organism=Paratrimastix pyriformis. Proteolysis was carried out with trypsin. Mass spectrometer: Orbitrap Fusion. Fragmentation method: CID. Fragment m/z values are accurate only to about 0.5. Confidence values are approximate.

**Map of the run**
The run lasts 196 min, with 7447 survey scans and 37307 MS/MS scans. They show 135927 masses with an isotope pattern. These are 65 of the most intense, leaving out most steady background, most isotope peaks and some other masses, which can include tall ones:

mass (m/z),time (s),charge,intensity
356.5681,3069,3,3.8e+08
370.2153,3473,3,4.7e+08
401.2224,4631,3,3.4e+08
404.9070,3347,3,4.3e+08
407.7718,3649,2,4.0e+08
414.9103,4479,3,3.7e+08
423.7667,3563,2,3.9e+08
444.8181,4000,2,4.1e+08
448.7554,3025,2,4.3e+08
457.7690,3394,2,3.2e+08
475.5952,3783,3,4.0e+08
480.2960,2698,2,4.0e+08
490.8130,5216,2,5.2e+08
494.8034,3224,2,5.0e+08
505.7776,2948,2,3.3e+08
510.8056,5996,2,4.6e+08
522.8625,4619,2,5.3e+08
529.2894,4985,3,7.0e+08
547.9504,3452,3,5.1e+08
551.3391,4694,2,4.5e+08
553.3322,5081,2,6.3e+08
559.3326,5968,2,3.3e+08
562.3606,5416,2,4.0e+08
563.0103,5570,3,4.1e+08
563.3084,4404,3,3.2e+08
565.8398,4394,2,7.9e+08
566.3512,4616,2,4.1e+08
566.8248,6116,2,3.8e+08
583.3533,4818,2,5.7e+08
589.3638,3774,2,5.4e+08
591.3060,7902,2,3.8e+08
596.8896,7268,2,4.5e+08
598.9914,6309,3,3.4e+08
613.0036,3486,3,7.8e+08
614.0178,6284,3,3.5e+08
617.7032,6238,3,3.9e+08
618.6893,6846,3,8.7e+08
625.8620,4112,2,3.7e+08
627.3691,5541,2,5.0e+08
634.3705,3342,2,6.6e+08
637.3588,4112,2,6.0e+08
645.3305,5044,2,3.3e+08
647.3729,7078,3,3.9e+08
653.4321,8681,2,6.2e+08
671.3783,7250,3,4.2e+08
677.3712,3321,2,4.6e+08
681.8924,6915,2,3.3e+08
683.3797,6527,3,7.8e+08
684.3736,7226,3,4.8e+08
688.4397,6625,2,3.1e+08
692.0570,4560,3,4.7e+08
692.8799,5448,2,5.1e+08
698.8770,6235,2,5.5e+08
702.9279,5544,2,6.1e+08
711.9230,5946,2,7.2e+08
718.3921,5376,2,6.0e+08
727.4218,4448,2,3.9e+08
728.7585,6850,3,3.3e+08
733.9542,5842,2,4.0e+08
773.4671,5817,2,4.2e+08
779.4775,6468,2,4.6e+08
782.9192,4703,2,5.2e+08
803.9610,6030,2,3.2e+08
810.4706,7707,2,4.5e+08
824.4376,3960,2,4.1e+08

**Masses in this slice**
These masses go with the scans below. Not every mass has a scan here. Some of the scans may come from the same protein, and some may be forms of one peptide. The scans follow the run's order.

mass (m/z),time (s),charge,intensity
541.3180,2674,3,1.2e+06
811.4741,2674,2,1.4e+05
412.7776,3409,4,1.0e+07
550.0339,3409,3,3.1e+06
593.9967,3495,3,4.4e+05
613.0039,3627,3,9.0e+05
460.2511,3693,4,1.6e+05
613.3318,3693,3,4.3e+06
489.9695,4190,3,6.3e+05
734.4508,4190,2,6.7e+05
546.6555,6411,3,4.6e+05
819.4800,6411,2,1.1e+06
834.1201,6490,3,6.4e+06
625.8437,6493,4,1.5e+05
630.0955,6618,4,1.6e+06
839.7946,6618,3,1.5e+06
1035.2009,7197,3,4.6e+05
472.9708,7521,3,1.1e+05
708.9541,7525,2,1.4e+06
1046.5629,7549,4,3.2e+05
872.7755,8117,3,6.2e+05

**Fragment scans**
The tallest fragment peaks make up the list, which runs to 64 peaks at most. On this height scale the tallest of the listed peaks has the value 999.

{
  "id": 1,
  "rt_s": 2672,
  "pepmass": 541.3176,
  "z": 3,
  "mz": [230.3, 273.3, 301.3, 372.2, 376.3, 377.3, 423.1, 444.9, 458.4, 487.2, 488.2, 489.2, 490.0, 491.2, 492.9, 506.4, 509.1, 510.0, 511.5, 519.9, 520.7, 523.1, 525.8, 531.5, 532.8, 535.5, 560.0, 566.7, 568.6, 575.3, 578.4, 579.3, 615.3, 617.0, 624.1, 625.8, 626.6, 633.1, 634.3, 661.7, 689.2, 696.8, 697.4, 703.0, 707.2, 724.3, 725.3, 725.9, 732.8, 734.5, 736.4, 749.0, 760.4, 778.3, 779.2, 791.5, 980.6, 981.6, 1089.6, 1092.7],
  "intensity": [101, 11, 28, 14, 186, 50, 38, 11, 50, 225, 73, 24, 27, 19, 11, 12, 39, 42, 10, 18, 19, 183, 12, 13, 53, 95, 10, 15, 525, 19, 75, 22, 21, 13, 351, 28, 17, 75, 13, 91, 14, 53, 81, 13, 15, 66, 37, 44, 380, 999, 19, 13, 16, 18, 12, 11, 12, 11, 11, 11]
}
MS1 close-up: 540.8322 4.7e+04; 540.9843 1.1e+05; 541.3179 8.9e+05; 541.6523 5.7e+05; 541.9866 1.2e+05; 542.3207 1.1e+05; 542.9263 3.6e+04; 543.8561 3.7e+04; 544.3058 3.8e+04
Matched peaks: 376.3: y1 +K(+229.16) | 578.4: y3 +SD | 568.6: y6^2+ +K(+229.16)AE | 625.8: y7^2+ +D | 661.7: y8^2+ +A | 301.3: b1 +(+229.16)-A | 487.2: b3 +AD | 423.1: b4^2+ +K(+229.16) | 458.4: b5^2+ +A | 523.1: b6^2+ +E | 624.1: b8^2+ +SD | 535.5: precursor-18^3+ | 377.3: y1 13C | 488.2: b3 13C | 579.3: y3 13C
Candidate: (+229.16)-AADK(+229.16)AESDK(+229.16)
Posterior probability: 99%
Also possible: none in contention
From: 60S ribosomal protein L5 (PAPYR_5505, A0ABQ8UHN3)

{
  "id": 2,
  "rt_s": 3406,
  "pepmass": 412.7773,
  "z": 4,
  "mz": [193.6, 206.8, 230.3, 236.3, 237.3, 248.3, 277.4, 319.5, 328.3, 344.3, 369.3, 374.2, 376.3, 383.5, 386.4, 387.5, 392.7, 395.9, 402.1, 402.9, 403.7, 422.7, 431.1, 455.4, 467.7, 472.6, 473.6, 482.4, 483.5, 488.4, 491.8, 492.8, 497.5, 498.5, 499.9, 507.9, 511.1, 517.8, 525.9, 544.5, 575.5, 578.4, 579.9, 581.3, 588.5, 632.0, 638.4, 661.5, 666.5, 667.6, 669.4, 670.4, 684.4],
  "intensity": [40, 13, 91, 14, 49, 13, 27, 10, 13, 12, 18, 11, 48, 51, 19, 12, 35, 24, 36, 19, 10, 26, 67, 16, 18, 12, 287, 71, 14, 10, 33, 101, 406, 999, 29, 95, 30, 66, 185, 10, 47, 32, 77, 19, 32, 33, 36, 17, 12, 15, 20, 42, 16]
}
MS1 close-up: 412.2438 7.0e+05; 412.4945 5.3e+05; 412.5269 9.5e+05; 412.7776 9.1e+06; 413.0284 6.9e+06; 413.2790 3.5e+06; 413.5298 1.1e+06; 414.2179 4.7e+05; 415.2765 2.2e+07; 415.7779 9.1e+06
Matched peaks: 376.3: y1 +K(+229.16) | 473.6: y2 +P | 497.5: y4^2+ +YK(+229.16) | 525.9: y5^2+ +G | 575.5: y6^2+ +V | 632.0: y7^2+ +L | 588.5: b6^2+ | 482.4: b2-17 | 483.5: b2-17 13C
Candidate: (+229.16)-RLVGYK(+229.16)PK(+229.16)
Posterior probability: 99%
Also possible: none in contention
From: 60S ribosomal protein L5 (PAPYR_5505, A0ABQ8UHN3)

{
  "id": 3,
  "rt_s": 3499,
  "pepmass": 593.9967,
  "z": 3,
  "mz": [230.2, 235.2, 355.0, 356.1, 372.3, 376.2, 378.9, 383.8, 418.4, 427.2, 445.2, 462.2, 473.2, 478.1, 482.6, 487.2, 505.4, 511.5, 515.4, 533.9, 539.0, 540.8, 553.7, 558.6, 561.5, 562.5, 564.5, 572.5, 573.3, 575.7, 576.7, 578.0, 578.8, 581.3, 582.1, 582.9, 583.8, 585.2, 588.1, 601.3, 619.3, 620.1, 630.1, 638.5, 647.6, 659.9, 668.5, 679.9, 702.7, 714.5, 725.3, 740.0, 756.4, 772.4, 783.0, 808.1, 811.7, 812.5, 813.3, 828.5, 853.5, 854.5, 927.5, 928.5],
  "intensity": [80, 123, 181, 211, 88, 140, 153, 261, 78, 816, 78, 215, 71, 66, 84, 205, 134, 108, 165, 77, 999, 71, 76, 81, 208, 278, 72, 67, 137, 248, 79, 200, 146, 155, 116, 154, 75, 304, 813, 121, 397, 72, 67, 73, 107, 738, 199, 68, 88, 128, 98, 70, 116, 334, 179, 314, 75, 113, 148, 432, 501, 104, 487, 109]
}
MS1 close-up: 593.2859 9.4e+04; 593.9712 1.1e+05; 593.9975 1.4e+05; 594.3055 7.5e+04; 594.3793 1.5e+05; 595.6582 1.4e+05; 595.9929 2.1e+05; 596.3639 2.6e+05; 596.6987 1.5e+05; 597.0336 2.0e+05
Matched peaks: 376.2: y1 +K(+229.16) | 505.4: y2 +E | 619.3: y3 +N | 756.4: y4 +H | 378.9: y4^2+ | 853.5: y5 +P | 427.2: y5^2+ | 533.9: y7^2+ +NV | 647.6: y10^2+ +GGL | 372.3: b2 +(+229.16)-AA | 487.2: b3 +D | 601.3: b5 +GG | 828.5: b7 +LN | 927.5: b8 +V | 581.3: b10^2+ +PH | 702.7: b12^2+ +NE | 572.5: b10-18^2+ | 588.1: precursor-18^3+ | 620.1: y3 13C | 854.5: y5 13C | 928.5: b8 13C
Candidate: (+229.16)-AADGGLNVPHNEK(+229.16)
Posterior probability: 99%
Also possible: none in contention
From: 60S ribosomal protein L5 (PAPYR_5505, A0ABQ8UHN3)

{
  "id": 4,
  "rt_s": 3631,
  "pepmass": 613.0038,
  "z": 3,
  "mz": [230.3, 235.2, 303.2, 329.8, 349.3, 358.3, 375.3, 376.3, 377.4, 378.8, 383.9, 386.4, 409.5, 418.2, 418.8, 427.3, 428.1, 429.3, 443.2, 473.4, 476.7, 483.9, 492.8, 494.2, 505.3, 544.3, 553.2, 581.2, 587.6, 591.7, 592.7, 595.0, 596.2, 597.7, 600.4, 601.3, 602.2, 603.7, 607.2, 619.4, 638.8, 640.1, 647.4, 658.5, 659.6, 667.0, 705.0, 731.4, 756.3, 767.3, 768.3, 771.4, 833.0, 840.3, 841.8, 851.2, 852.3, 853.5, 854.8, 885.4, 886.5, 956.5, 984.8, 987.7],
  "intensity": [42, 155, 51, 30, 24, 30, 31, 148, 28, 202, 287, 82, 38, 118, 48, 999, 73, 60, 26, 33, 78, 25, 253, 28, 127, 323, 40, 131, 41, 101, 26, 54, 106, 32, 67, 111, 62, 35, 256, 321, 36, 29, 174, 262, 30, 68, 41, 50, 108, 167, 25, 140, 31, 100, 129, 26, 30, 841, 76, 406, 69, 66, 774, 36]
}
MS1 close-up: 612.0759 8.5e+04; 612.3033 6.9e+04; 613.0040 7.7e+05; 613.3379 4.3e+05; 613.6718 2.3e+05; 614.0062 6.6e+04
Compared with scan 3, this peptide measures about 57.02 Da heavier. Shared peaks include scan 3's y1, y2, y3, y4, y4^2+, y5, y5^2+ and y10^2+. Shifted by that mass: scan 3's b3 to 544.3 (b4 here), b7 to 885.4 (b8 here).
Matched peaks: 376.3: y1 +K(+229.16) | 505.3: y2 +E | 619.4: y3 +N | 756.3: y4 +H | 378.8: y4^2+ | 853.5: y5 +P | 427.3: y5^2+ | 647.4: y10^2+ | 705.0: y11^2+ +D | 544.3: b4 | 771.4: b7 +GGL | 386.4: b7^2+ | 885.4: b8 +N | 443.2: b8^2+ | 492.8: b9^2+ +V | 667.0: b12^2+ +PHN | 601.3: b5 or y3-18 | 607.2: precursor-18^3+ | 377.4: y1 13C | 886.5: b8 13C
Candidate: (+229.16)-GAADGGLNVPHNEK(+229.16)
Posterior probability: 99%
Also possible: none in contention
From: 60S ribosomal protein L5 (PAPYR_5505, A0ABQ8UHN3)

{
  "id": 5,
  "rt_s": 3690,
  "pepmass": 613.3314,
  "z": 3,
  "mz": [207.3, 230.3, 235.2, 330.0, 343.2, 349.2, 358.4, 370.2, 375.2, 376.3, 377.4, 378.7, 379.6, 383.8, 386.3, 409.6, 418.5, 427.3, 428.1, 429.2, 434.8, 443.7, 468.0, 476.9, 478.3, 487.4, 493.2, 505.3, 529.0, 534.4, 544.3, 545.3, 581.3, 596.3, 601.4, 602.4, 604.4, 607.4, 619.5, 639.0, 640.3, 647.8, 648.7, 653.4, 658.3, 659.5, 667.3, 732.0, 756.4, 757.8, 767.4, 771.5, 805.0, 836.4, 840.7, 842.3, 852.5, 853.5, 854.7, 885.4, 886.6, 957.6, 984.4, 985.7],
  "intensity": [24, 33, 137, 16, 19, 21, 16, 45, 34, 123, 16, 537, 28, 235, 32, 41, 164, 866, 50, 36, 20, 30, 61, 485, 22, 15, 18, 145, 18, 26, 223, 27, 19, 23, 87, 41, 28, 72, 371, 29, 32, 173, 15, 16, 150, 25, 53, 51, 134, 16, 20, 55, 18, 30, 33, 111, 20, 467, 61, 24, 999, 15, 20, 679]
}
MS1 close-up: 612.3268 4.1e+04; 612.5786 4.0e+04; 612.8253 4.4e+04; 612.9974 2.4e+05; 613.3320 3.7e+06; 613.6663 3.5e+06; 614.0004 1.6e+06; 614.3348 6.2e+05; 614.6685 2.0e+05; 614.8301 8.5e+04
Compared with scan 4, the neutral mass is about 0.98 Da heavier. Shared peaks include scan 4's b12^2+, y1, y2, y4, y4^2+, y5, y5^2+ and y10^2+.
Matched peaks: 376.3: y1 +K(+229.16) | 505.3: y2 +E | 756.4: y4 +HN | 378.7: y4^2+ | 853.5: y5 +P | 427.3: y5^2+ | 476.9: y6^2+ +V | 534.4: y7^2+ +N(+0.98) | 647.8: y10^2+ +GGL | 544.3: b4 | 658.3: b6 +GG | 771.5: b7 +L | 386.3: b7^2+ | 886.6: b8 +N(+0.98) | 443.7: b8^2+ | 985.7: b9 +V | 667.3: b12^2+ +PHN | 640.3: b6-18 | 619.5: y3 or y9^2+ | 377.4: y1 13C | 545.3: b4 13C
Candidate: (+229.16)-GAADGGLN(+0.98)VPHNEK(+229.16)
Posterior probability: 99%
Also possible: none in contention
From: 60S ribosomal protein L5 (PAPYR_5505, A0ABQ8UHN3)

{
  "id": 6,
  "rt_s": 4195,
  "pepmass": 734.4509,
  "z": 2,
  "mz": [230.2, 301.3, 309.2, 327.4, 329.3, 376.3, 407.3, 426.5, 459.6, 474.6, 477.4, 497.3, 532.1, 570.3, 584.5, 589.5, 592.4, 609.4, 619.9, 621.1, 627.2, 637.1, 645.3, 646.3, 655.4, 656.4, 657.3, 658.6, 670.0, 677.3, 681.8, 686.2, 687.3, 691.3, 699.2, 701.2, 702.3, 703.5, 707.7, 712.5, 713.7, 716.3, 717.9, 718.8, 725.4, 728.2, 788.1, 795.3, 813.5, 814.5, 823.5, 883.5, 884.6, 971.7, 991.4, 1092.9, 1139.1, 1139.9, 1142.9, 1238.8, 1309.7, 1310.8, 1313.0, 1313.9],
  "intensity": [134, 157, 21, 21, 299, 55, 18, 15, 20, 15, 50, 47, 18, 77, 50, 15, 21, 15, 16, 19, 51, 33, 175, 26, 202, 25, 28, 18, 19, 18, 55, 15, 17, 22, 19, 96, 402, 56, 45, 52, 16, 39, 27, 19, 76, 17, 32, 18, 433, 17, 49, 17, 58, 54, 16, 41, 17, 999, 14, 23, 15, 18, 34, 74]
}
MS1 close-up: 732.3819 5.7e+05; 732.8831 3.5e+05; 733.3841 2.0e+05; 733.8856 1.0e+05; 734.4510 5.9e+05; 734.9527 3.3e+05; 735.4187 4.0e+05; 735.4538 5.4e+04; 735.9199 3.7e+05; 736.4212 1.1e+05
Matched peaks: 376.3: y1 +K(+229.16) | 477.4: y2 +T | 645.3: y4 +PA | 716.3: y5 +A | 813.5: y6 +P | 884.6: y7 +A | 971.7: y8 +S | 1139.9: y10 +PA | 570.3: y10^2+ | 329.3: b1 +(+229.16)-V | 497.3: b3 +PA | 584.5: b4 +S | 655.4: b5 +A | 823.5: b7 +PA | 1092.9: b10 +PAT | 301.3: a1 | 725.4: precursor-18^2+ | 646.3: y4 13C | 656.4: b5 13C | 814.5: y6 13C
Candidate: (+229.16)-VPASAPAPATK(+229.16)
Posterior probability: 99%
Also possible: none in contention
From: Transcriptional repressor protein-related (PAPYR_7860, A0ABQ8UC19)

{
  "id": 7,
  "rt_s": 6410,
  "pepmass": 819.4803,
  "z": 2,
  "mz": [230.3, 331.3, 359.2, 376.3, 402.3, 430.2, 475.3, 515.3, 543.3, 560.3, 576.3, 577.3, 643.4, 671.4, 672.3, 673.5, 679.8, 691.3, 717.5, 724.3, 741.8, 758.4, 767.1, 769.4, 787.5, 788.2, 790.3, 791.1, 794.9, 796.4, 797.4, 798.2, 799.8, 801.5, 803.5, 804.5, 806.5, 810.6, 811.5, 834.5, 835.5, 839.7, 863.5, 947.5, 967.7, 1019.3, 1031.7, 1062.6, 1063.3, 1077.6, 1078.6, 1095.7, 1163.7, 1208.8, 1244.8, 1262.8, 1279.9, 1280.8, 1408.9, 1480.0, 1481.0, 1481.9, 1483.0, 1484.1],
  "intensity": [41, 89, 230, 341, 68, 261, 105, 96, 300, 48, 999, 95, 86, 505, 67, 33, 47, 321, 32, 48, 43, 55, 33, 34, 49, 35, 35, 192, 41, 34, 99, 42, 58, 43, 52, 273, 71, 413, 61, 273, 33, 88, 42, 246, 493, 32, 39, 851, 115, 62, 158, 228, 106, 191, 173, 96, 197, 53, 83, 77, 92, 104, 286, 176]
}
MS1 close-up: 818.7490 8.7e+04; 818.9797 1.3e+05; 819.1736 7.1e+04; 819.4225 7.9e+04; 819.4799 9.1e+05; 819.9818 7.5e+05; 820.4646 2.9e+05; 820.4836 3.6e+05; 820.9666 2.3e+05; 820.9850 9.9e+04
Matched peaks: 376.3: y1 +K(+229.16) | 475.3: y2 +V | 576.3: y3 +T | 691.3: y4 +D | 804.5: y5 +I | 967.7: y6 +Y | 1095.7: y7 +Q | 1208.8: y8 +L | 1279.9: y9 +A | 359.2: b1 +(+229.16)-E | 430.2: b2 +A | 543.3: b3 +L | 671.4: b4 +Q | 834.5: b5 +Y | 947.5: b6 +I | 1062.6: b7 +D | 1163.7: b8 +T | 787.5: y5-17 | 1077.6: y7-18 | 1078.6: y7-17 | 1244.8: b9-18 | 331.3: a1 | 402.3: a2 | 515.3: a3 | 643.4: a4 | 806.5: a5 | 1262.8: b9 or y9-17 | 810.6: precursor-18^2+ | 577.3: y3 13C | 672.3: b4 13C | 835.5: b5 13C | 1280.8: y9 13C
Candidate: (+229.16)-EALQYIDTVK(+229.16)
Posterior probability: 99%
Also possible: none in contention
From: Transcriptional repressor protein-related (PAPYR_7860, A0ABQ8UC19)

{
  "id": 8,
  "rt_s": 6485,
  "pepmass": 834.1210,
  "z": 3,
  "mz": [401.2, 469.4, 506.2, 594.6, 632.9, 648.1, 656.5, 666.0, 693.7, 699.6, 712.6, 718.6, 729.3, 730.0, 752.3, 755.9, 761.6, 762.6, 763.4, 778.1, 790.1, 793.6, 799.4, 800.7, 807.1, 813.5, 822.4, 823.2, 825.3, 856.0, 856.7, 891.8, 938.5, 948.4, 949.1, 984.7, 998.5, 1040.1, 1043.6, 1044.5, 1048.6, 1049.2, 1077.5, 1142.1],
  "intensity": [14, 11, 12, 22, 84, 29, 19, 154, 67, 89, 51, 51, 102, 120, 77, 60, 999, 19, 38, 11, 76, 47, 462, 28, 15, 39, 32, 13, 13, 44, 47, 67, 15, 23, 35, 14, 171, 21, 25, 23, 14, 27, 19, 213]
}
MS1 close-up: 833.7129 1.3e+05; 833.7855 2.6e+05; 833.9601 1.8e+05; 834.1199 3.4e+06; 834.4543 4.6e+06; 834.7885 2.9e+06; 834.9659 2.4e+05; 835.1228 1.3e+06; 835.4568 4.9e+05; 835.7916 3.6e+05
Matched peaks: 1043.6: y11 | 822.4: b5 | 648.1: b7^2+ +DK(+229.16) | 729.3: b8^2+ +Y | 856.0: b11^2+ +PGV | 891.8: b12^2+ +A | 632.9: b13^3+ +N | 998.5: b14^2+ +V | 666.0: b14^3+ | 699.6: b15^3+ +T | 761.6: b17^3+ +GE | 799.4: b18^3+ +I
Candidate: (+229.16)-NLHLDDK(+229.16)YPGVANVTGEIS
Posterior probability: 90%
Also possible: none in contention
From: 60S ribosomal protein L5 (PAPYR_5505, A0ABQ8UHN3)

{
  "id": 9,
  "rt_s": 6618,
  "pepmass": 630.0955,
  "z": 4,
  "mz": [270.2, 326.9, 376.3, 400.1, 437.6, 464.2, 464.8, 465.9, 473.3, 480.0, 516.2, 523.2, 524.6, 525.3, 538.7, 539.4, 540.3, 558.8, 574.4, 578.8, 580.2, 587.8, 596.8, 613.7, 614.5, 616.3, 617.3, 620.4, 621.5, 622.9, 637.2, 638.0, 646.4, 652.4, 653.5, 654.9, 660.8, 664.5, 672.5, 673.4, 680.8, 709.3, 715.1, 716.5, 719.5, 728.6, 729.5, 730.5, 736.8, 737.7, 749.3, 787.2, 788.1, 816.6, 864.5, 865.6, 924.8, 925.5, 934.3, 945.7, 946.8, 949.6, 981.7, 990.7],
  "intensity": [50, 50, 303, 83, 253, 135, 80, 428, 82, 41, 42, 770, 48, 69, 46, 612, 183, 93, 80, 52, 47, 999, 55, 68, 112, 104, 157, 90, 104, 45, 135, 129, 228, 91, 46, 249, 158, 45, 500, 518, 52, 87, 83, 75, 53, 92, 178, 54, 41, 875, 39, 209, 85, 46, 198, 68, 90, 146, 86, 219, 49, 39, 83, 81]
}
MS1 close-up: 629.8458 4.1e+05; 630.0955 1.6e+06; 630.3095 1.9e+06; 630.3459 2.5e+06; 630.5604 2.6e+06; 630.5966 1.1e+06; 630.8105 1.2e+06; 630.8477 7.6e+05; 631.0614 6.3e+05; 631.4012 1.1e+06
Matched peaks: 376.3: y1 +K(+229.16) | 523.2: y2 +F | 620.4: y3 +P | 437.6: y5^2+ +PR | 465.9: y6^2+ +G | 737.7: y11^2+ | 787.2: y12^2+ +V | 616.3: b4 | 729.5: b5 +I | 816.6: b6 +S | 945.7: b7 +E | 622.9: b10^2+ +VEA | 672.5: b11^2+ +V | 949.6: b16^2+ | 587.8: b9^2+ or y8^2+ | 730.5: b5 13C | 946.8: b7 13C
Candidate: (+229.16)-VTGEISEVEAVEDGPRPFK(+229.16)
Posterior probability: 99%
Also possible: none in contention
From: 60S ribosomal protein L5 (PAPYR_5505, A0ABQ8UHN3)

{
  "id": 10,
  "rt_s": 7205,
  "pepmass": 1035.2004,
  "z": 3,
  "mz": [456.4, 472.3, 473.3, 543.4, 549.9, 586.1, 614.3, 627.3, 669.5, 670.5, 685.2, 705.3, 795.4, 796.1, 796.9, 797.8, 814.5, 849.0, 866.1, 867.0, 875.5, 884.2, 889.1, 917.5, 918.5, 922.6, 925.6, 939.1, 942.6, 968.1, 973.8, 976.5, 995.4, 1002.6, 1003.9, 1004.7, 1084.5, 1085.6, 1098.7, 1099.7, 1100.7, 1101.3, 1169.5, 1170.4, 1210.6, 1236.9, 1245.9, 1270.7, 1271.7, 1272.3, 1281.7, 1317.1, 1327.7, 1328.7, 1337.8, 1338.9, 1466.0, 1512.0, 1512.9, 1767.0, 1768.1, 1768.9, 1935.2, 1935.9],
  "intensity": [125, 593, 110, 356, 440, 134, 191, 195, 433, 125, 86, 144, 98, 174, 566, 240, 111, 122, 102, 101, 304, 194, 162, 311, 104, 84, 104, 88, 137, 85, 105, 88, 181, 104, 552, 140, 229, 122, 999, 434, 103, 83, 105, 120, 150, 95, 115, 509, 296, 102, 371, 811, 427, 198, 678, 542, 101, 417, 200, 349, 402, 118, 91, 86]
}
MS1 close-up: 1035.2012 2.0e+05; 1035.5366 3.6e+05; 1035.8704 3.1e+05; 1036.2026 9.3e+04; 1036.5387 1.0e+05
Matched peaks: 472.3: y4 | 543.4: y5 +A | 1098.7: y12 | 549.9: y12^2+ | 1337.8: y15 +PAA | 669.5: y15^2+ | 705.3: y16^2+ +A | 796.9: y18^2+ +PS | 889.1: y20^2+ +PS | 917.5: y21^2+ +G | 456.4: b2 +(+229.16)-LL | 1084.5: b8 | 1270.7: b9 +W | 1327.7: b10 +G | 1512.0: b12 +PS | 1767.0: b15 +PSA | 884.2: b15^2+ | 1935.2: b17 +PA | 968.1: b17^2+ | 1003.9: b18^2+ +A | 1210.6: b23^2+ | 1245.9: b24^2+ +A | 1317.1: b26^2+ +AA | 795.4: y9-18 | 1236.9: b24-18^2+ | 1272.3: b25-18^2+ | 473.3: y4 13C | 1085.6: b8 13C | 1099.7: y12 13C | 1271.7: b9 13C | 1328.7: b10 13C | 1338.9: y15 13C | 1512.9: b12 13C | 1768.1: b15 13C
Candidate: (+229.16)-LLGAPDQC(+57.02)WGPSPSAPAAPSTGAAAAPTVR
Posterior probability: 90%
Also possible: none in contention
From: Transcriptional repressor protein-related (PAPYR_7860, A0ABQ8UC19)

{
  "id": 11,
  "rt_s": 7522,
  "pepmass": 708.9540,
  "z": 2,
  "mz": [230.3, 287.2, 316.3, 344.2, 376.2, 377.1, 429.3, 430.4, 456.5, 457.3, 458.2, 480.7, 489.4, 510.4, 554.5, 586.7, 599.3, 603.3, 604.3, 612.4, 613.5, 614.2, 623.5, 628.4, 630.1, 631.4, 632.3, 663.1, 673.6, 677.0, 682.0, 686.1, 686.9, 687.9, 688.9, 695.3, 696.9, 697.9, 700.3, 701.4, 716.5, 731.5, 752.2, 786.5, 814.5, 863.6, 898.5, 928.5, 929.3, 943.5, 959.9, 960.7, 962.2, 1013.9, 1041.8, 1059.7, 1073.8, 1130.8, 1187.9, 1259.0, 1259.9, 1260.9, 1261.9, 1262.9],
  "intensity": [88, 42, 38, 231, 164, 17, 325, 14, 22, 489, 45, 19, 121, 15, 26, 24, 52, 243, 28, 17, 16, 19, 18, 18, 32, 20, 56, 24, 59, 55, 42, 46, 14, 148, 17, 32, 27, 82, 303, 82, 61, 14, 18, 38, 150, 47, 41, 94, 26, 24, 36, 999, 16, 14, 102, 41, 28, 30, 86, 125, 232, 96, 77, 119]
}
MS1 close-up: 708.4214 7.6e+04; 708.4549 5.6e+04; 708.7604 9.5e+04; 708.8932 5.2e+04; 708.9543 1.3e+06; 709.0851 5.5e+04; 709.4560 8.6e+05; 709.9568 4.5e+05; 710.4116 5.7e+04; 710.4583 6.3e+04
Matched peaks: 376.2: y1 +K(+229.16) | 489.4: y2 +L | 603.3: y3 +N | 716.5: y4 +I | 863.6: y5 +F | 960.7: y6 +P | 1073.8: y7 +L | 1130.8: y8 +G | 287.2: b1 +(+229.16)-G | 344.2: b2 +G | 457.3: b3 +L | 554.5: b4 +P | 701.4: b5 +F | 814.5: b6 +I | 928.5: b7 +N | 1041.8: b8 +L | 943.5: y6-17 | 316.3: a2 | 429.3: a3 | 786.5: a6 | 700.3: precursor-18^2+ | 377.1: y1 13C | 458.2: b3 13C | 604.3: y3 13C
Candidate: (+229.16)-GGLPFINLK(+229.16)
Posterior probability: 99%
Also possible: none in contention
From: Carboxypeptidase (PAPYR_2664, A0ABQ8UVR2)

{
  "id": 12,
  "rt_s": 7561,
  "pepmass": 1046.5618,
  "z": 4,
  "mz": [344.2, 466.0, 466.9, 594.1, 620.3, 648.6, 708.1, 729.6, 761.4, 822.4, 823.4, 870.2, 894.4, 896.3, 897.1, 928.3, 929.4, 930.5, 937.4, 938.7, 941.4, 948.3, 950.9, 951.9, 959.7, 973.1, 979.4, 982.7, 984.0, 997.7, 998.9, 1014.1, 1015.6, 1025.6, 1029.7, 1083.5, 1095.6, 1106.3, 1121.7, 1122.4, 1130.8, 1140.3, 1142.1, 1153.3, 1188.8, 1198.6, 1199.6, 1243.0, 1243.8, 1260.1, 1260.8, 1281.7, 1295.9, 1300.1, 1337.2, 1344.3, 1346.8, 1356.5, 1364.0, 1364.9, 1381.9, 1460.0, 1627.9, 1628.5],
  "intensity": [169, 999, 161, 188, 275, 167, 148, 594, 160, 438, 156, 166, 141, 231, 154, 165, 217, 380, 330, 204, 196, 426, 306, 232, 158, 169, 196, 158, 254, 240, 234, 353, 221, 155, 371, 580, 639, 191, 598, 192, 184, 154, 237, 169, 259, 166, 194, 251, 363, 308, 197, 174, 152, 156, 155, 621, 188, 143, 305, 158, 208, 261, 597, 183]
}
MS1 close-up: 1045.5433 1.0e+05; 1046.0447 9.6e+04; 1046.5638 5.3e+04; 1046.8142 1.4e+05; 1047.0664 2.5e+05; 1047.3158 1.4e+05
Relative to scan 8, this peptide measures about 1682.88 Da heavier. Shared peaks include that scan's b5, b8^2+ and b17^3+.
Matched peaks: 620.3: y3 +PFK(+229.16) | 930.5: y6 +GPR | 466.0: y6^2+ | 1364.0: y24^2+ | 1243.0: y30^3+ | 344.2: b1 +(+229.16)-N | 594.1: b3 +LH | 822.4: b5 +LD | 937.4: b6 +D | 729.6: b8^2+ +K(+229.16)Y | 948.3: b13^2+ | 1142.1: b17^2+ | 761.4: b17^3+ | 1198.6: b18^2+ +I | 1346.8: b21-18^2+ | 823.4: b5 13C
Candidate: (+229.16)-NLHLDDK(+229.16)YPGVANVTGEISEVEAVEDGPRPFK(+229.16)
Posterior probability: 90%
Also possible: none in contention
From: 60S ribosomal protein L5 (PAPYR_5505, A0ABQ8UHN3)

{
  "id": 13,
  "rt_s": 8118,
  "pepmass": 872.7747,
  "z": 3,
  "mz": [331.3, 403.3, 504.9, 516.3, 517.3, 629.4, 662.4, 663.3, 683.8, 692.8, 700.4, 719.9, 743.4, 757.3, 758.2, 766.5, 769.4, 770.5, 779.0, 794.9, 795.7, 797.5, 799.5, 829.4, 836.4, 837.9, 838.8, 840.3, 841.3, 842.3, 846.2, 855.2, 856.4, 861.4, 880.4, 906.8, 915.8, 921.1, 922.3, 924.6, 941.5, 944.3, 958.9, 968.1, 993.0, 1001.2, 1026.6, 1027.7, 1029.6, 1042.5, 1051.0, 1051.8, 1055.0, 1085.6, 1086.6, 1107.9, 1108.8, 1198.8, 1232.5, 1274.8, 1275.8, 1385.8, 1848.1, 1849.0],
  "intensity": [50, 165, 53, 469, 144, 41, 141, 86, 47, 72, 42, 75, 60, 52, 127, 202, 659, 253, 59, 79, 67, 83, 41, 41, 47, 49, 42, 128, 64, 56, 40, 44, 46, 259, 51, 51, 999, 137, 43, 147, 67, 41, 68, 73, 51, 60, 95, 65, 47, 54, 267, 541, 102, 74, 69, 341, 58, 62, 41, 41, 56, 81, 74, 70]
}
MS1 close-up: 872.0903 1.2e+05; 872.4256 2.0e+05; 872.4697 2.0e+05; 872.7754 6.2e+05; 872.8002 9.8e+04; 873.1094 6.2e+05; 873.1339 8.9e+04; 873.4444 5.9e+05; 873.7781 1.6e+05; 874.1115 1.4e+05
Matched peaks: 403.3: y3 +PMR | 516.3: y4 +L | 769.4: y7 +PGV | 941.5: y9 +TA | 1085.6: y11 +GS | 1232.5: y12 +F | 331.3: b1 +(+229.16)-T | 629.4: b5 | 743.4: b7 +GG | 1026.6: b10 +PSV | 1198.8: b12 +DG | 692.8: b13^2+ +W | 766.5: b14^2+ +F | 794.9: b15^2+ +G | 1848.1: b18 +STA | 1051.0: b21^2+ +PGV | 1107.9: b22^2+ +L | 836.4: y16-18^2+ | 683.8: b13-18^2+ | 829.4: b16-18^2+ | 915.8: b18-18^2+ | 840.3: b8 or y8 | 924.6: b18^2+ or y9-17 | 517.3: y4 13C | 770.5: y7 13C | 1027.7: b10 13C | 1849.0: b18 13C
Candidate: (+229.16)-TGPGSGGPSVDGWFGSTAPGVLPMR
Posterior probability: 99%
Also possible: none in contention
From: Transcriptional repressor protein-related (PAPYR_7860, A0ABQ8UC19)

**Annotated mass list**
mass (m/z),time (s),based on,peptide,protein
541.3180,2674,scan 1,(+229.16)-AADK(+229.16)AESDK(+229.16),60S ribosomal protein L5 (A0ABQ8UHN3)
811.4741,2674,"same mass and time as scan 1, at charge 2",(+229.16)-AADK(+229.16)AESDK(+229.16),60S ribosomal protein L5 (A0ABQ8UHN3)
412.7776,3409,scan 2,(+229.16)-RLVGYK(+229.16)PK(+229.16),60S ribosomal protein L5 (A0ABQ8UHN3)
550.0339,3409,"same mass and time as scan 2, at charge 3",(+229.16)-RLVGYK(+229.16)PK(+229.16),60S ribosomal protein L5 (A0ABQ8UHN3)
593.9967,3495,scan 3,(+229.16)-AADGGLNVPHNEK(+229.16),60S ribosomal protein L5 (A0ABQ8UHN3)
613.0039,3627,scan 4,(+229.16)-GAADGGLNVPHNEK(+229.16),60S ribosomal protein L5 (A0ABQ8UHN3)
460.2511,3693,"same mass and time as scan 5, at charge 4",(+229.16)-GAADGGLN(+0.98)VPHNEK(+229.16),60S ribosomal protein L5 (A0ABQ8UHN3)
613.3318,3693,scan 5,(+229.16)-GAADGGLN(+0.98)VPHNEK(+229.16),60S ribosomal protein L5 (A0ABQ8UHN3)
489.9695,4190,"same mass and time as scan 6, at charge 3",(+229.16)-VPASAPAPATK(+229.16),Transcriptional repressor protein-related (A0ABQ8UC19)
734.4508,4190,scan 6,(+229.16)-VPASAPAPATK(+229.16),Transcriptional repressor protein-related (A0ABQ8UC19)
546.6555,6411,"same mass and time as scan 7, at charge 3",(+229.16)-EALQYIDTVK(+229.16),Transcriptional repressor protein-related (A0ABQ8UC19)
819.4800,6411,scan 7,(+229.16)-EALQYIDTVK(+229.16),Transcriptional repressor protein-related (A0ABQ8UC19)
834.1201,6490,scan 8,(+229.16)-NLHLDDK(+229.16)YPGVANVTGEIS,60S ribosomal protein L5 (A0ABQ8UHN3)
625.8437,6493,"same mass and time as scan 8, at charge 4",(+229.16)-NLHLDDK(+229.16)YPGVANVTGEIS,60S ribosomal protein L5 (A0ABQ8UHN3)
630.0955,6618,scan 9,(+229.16)-VTGEISEVEAVEDGPRPFK(+229.16),60S ribosomal protein L5 (A0ABQ8UHN3)
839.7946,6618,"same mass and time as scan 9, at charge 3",(+229.16)-VTGEISEVEAVEDGPRPFK(+229.16),60S ribosomal protein L5 (A0ABQ8UHN3)
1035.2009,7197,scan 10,(+229.16)-LLGAPDQC(+57.02)WGPSPSAPAAPSTGAAAAPTVR,Transcriptional repressor protein-related (A0ABQ8UC19)
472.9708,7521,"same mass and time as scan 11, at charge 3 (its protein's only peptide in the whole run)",(+229.16)-GGLPFINLK(+229.16),Carboxypeptidase (A0ABQ8UVR2) (rests on one peptide)
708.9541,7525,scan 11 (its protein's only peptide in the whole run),(+229.16)-GGLPFINLK(+229.16),Carboxypeptidase (A0ABQ8UVR2) (rests on one peptide)
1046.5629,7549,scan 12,(+229.16)-NLHLDDK(+229.16)YPGVANVTGEISEVEAVEDGPRPFK(+229.16),60S ribosomal protein L5 (A0ABQ8UHN3)
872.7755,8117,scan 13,(+229.16)-TGPGSGGPSVDGWFGSTAPGVLPMR,Transcriptional repressor protein-related (A0ABQ8UC19)

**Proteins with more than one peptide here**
- Scans 1, 2, 3, 4, 5, 8, 9 and 12: 7 peptides of 60S ribosomal protein L5 (PAPYR_5505, A0ABQ8UHN3). These scans cover residues 272-303, 325-346 and 376-384 of its 472 residues.
- Scans 6, 7, 10 and 13: 4 peptides of Transcriptional repressor protein-related (PAPYR_7860, A0ABQ8UC19). These scans cover residues 10-19, 267-277, 1458-1482 and 1556-1585 of its 1757 residues.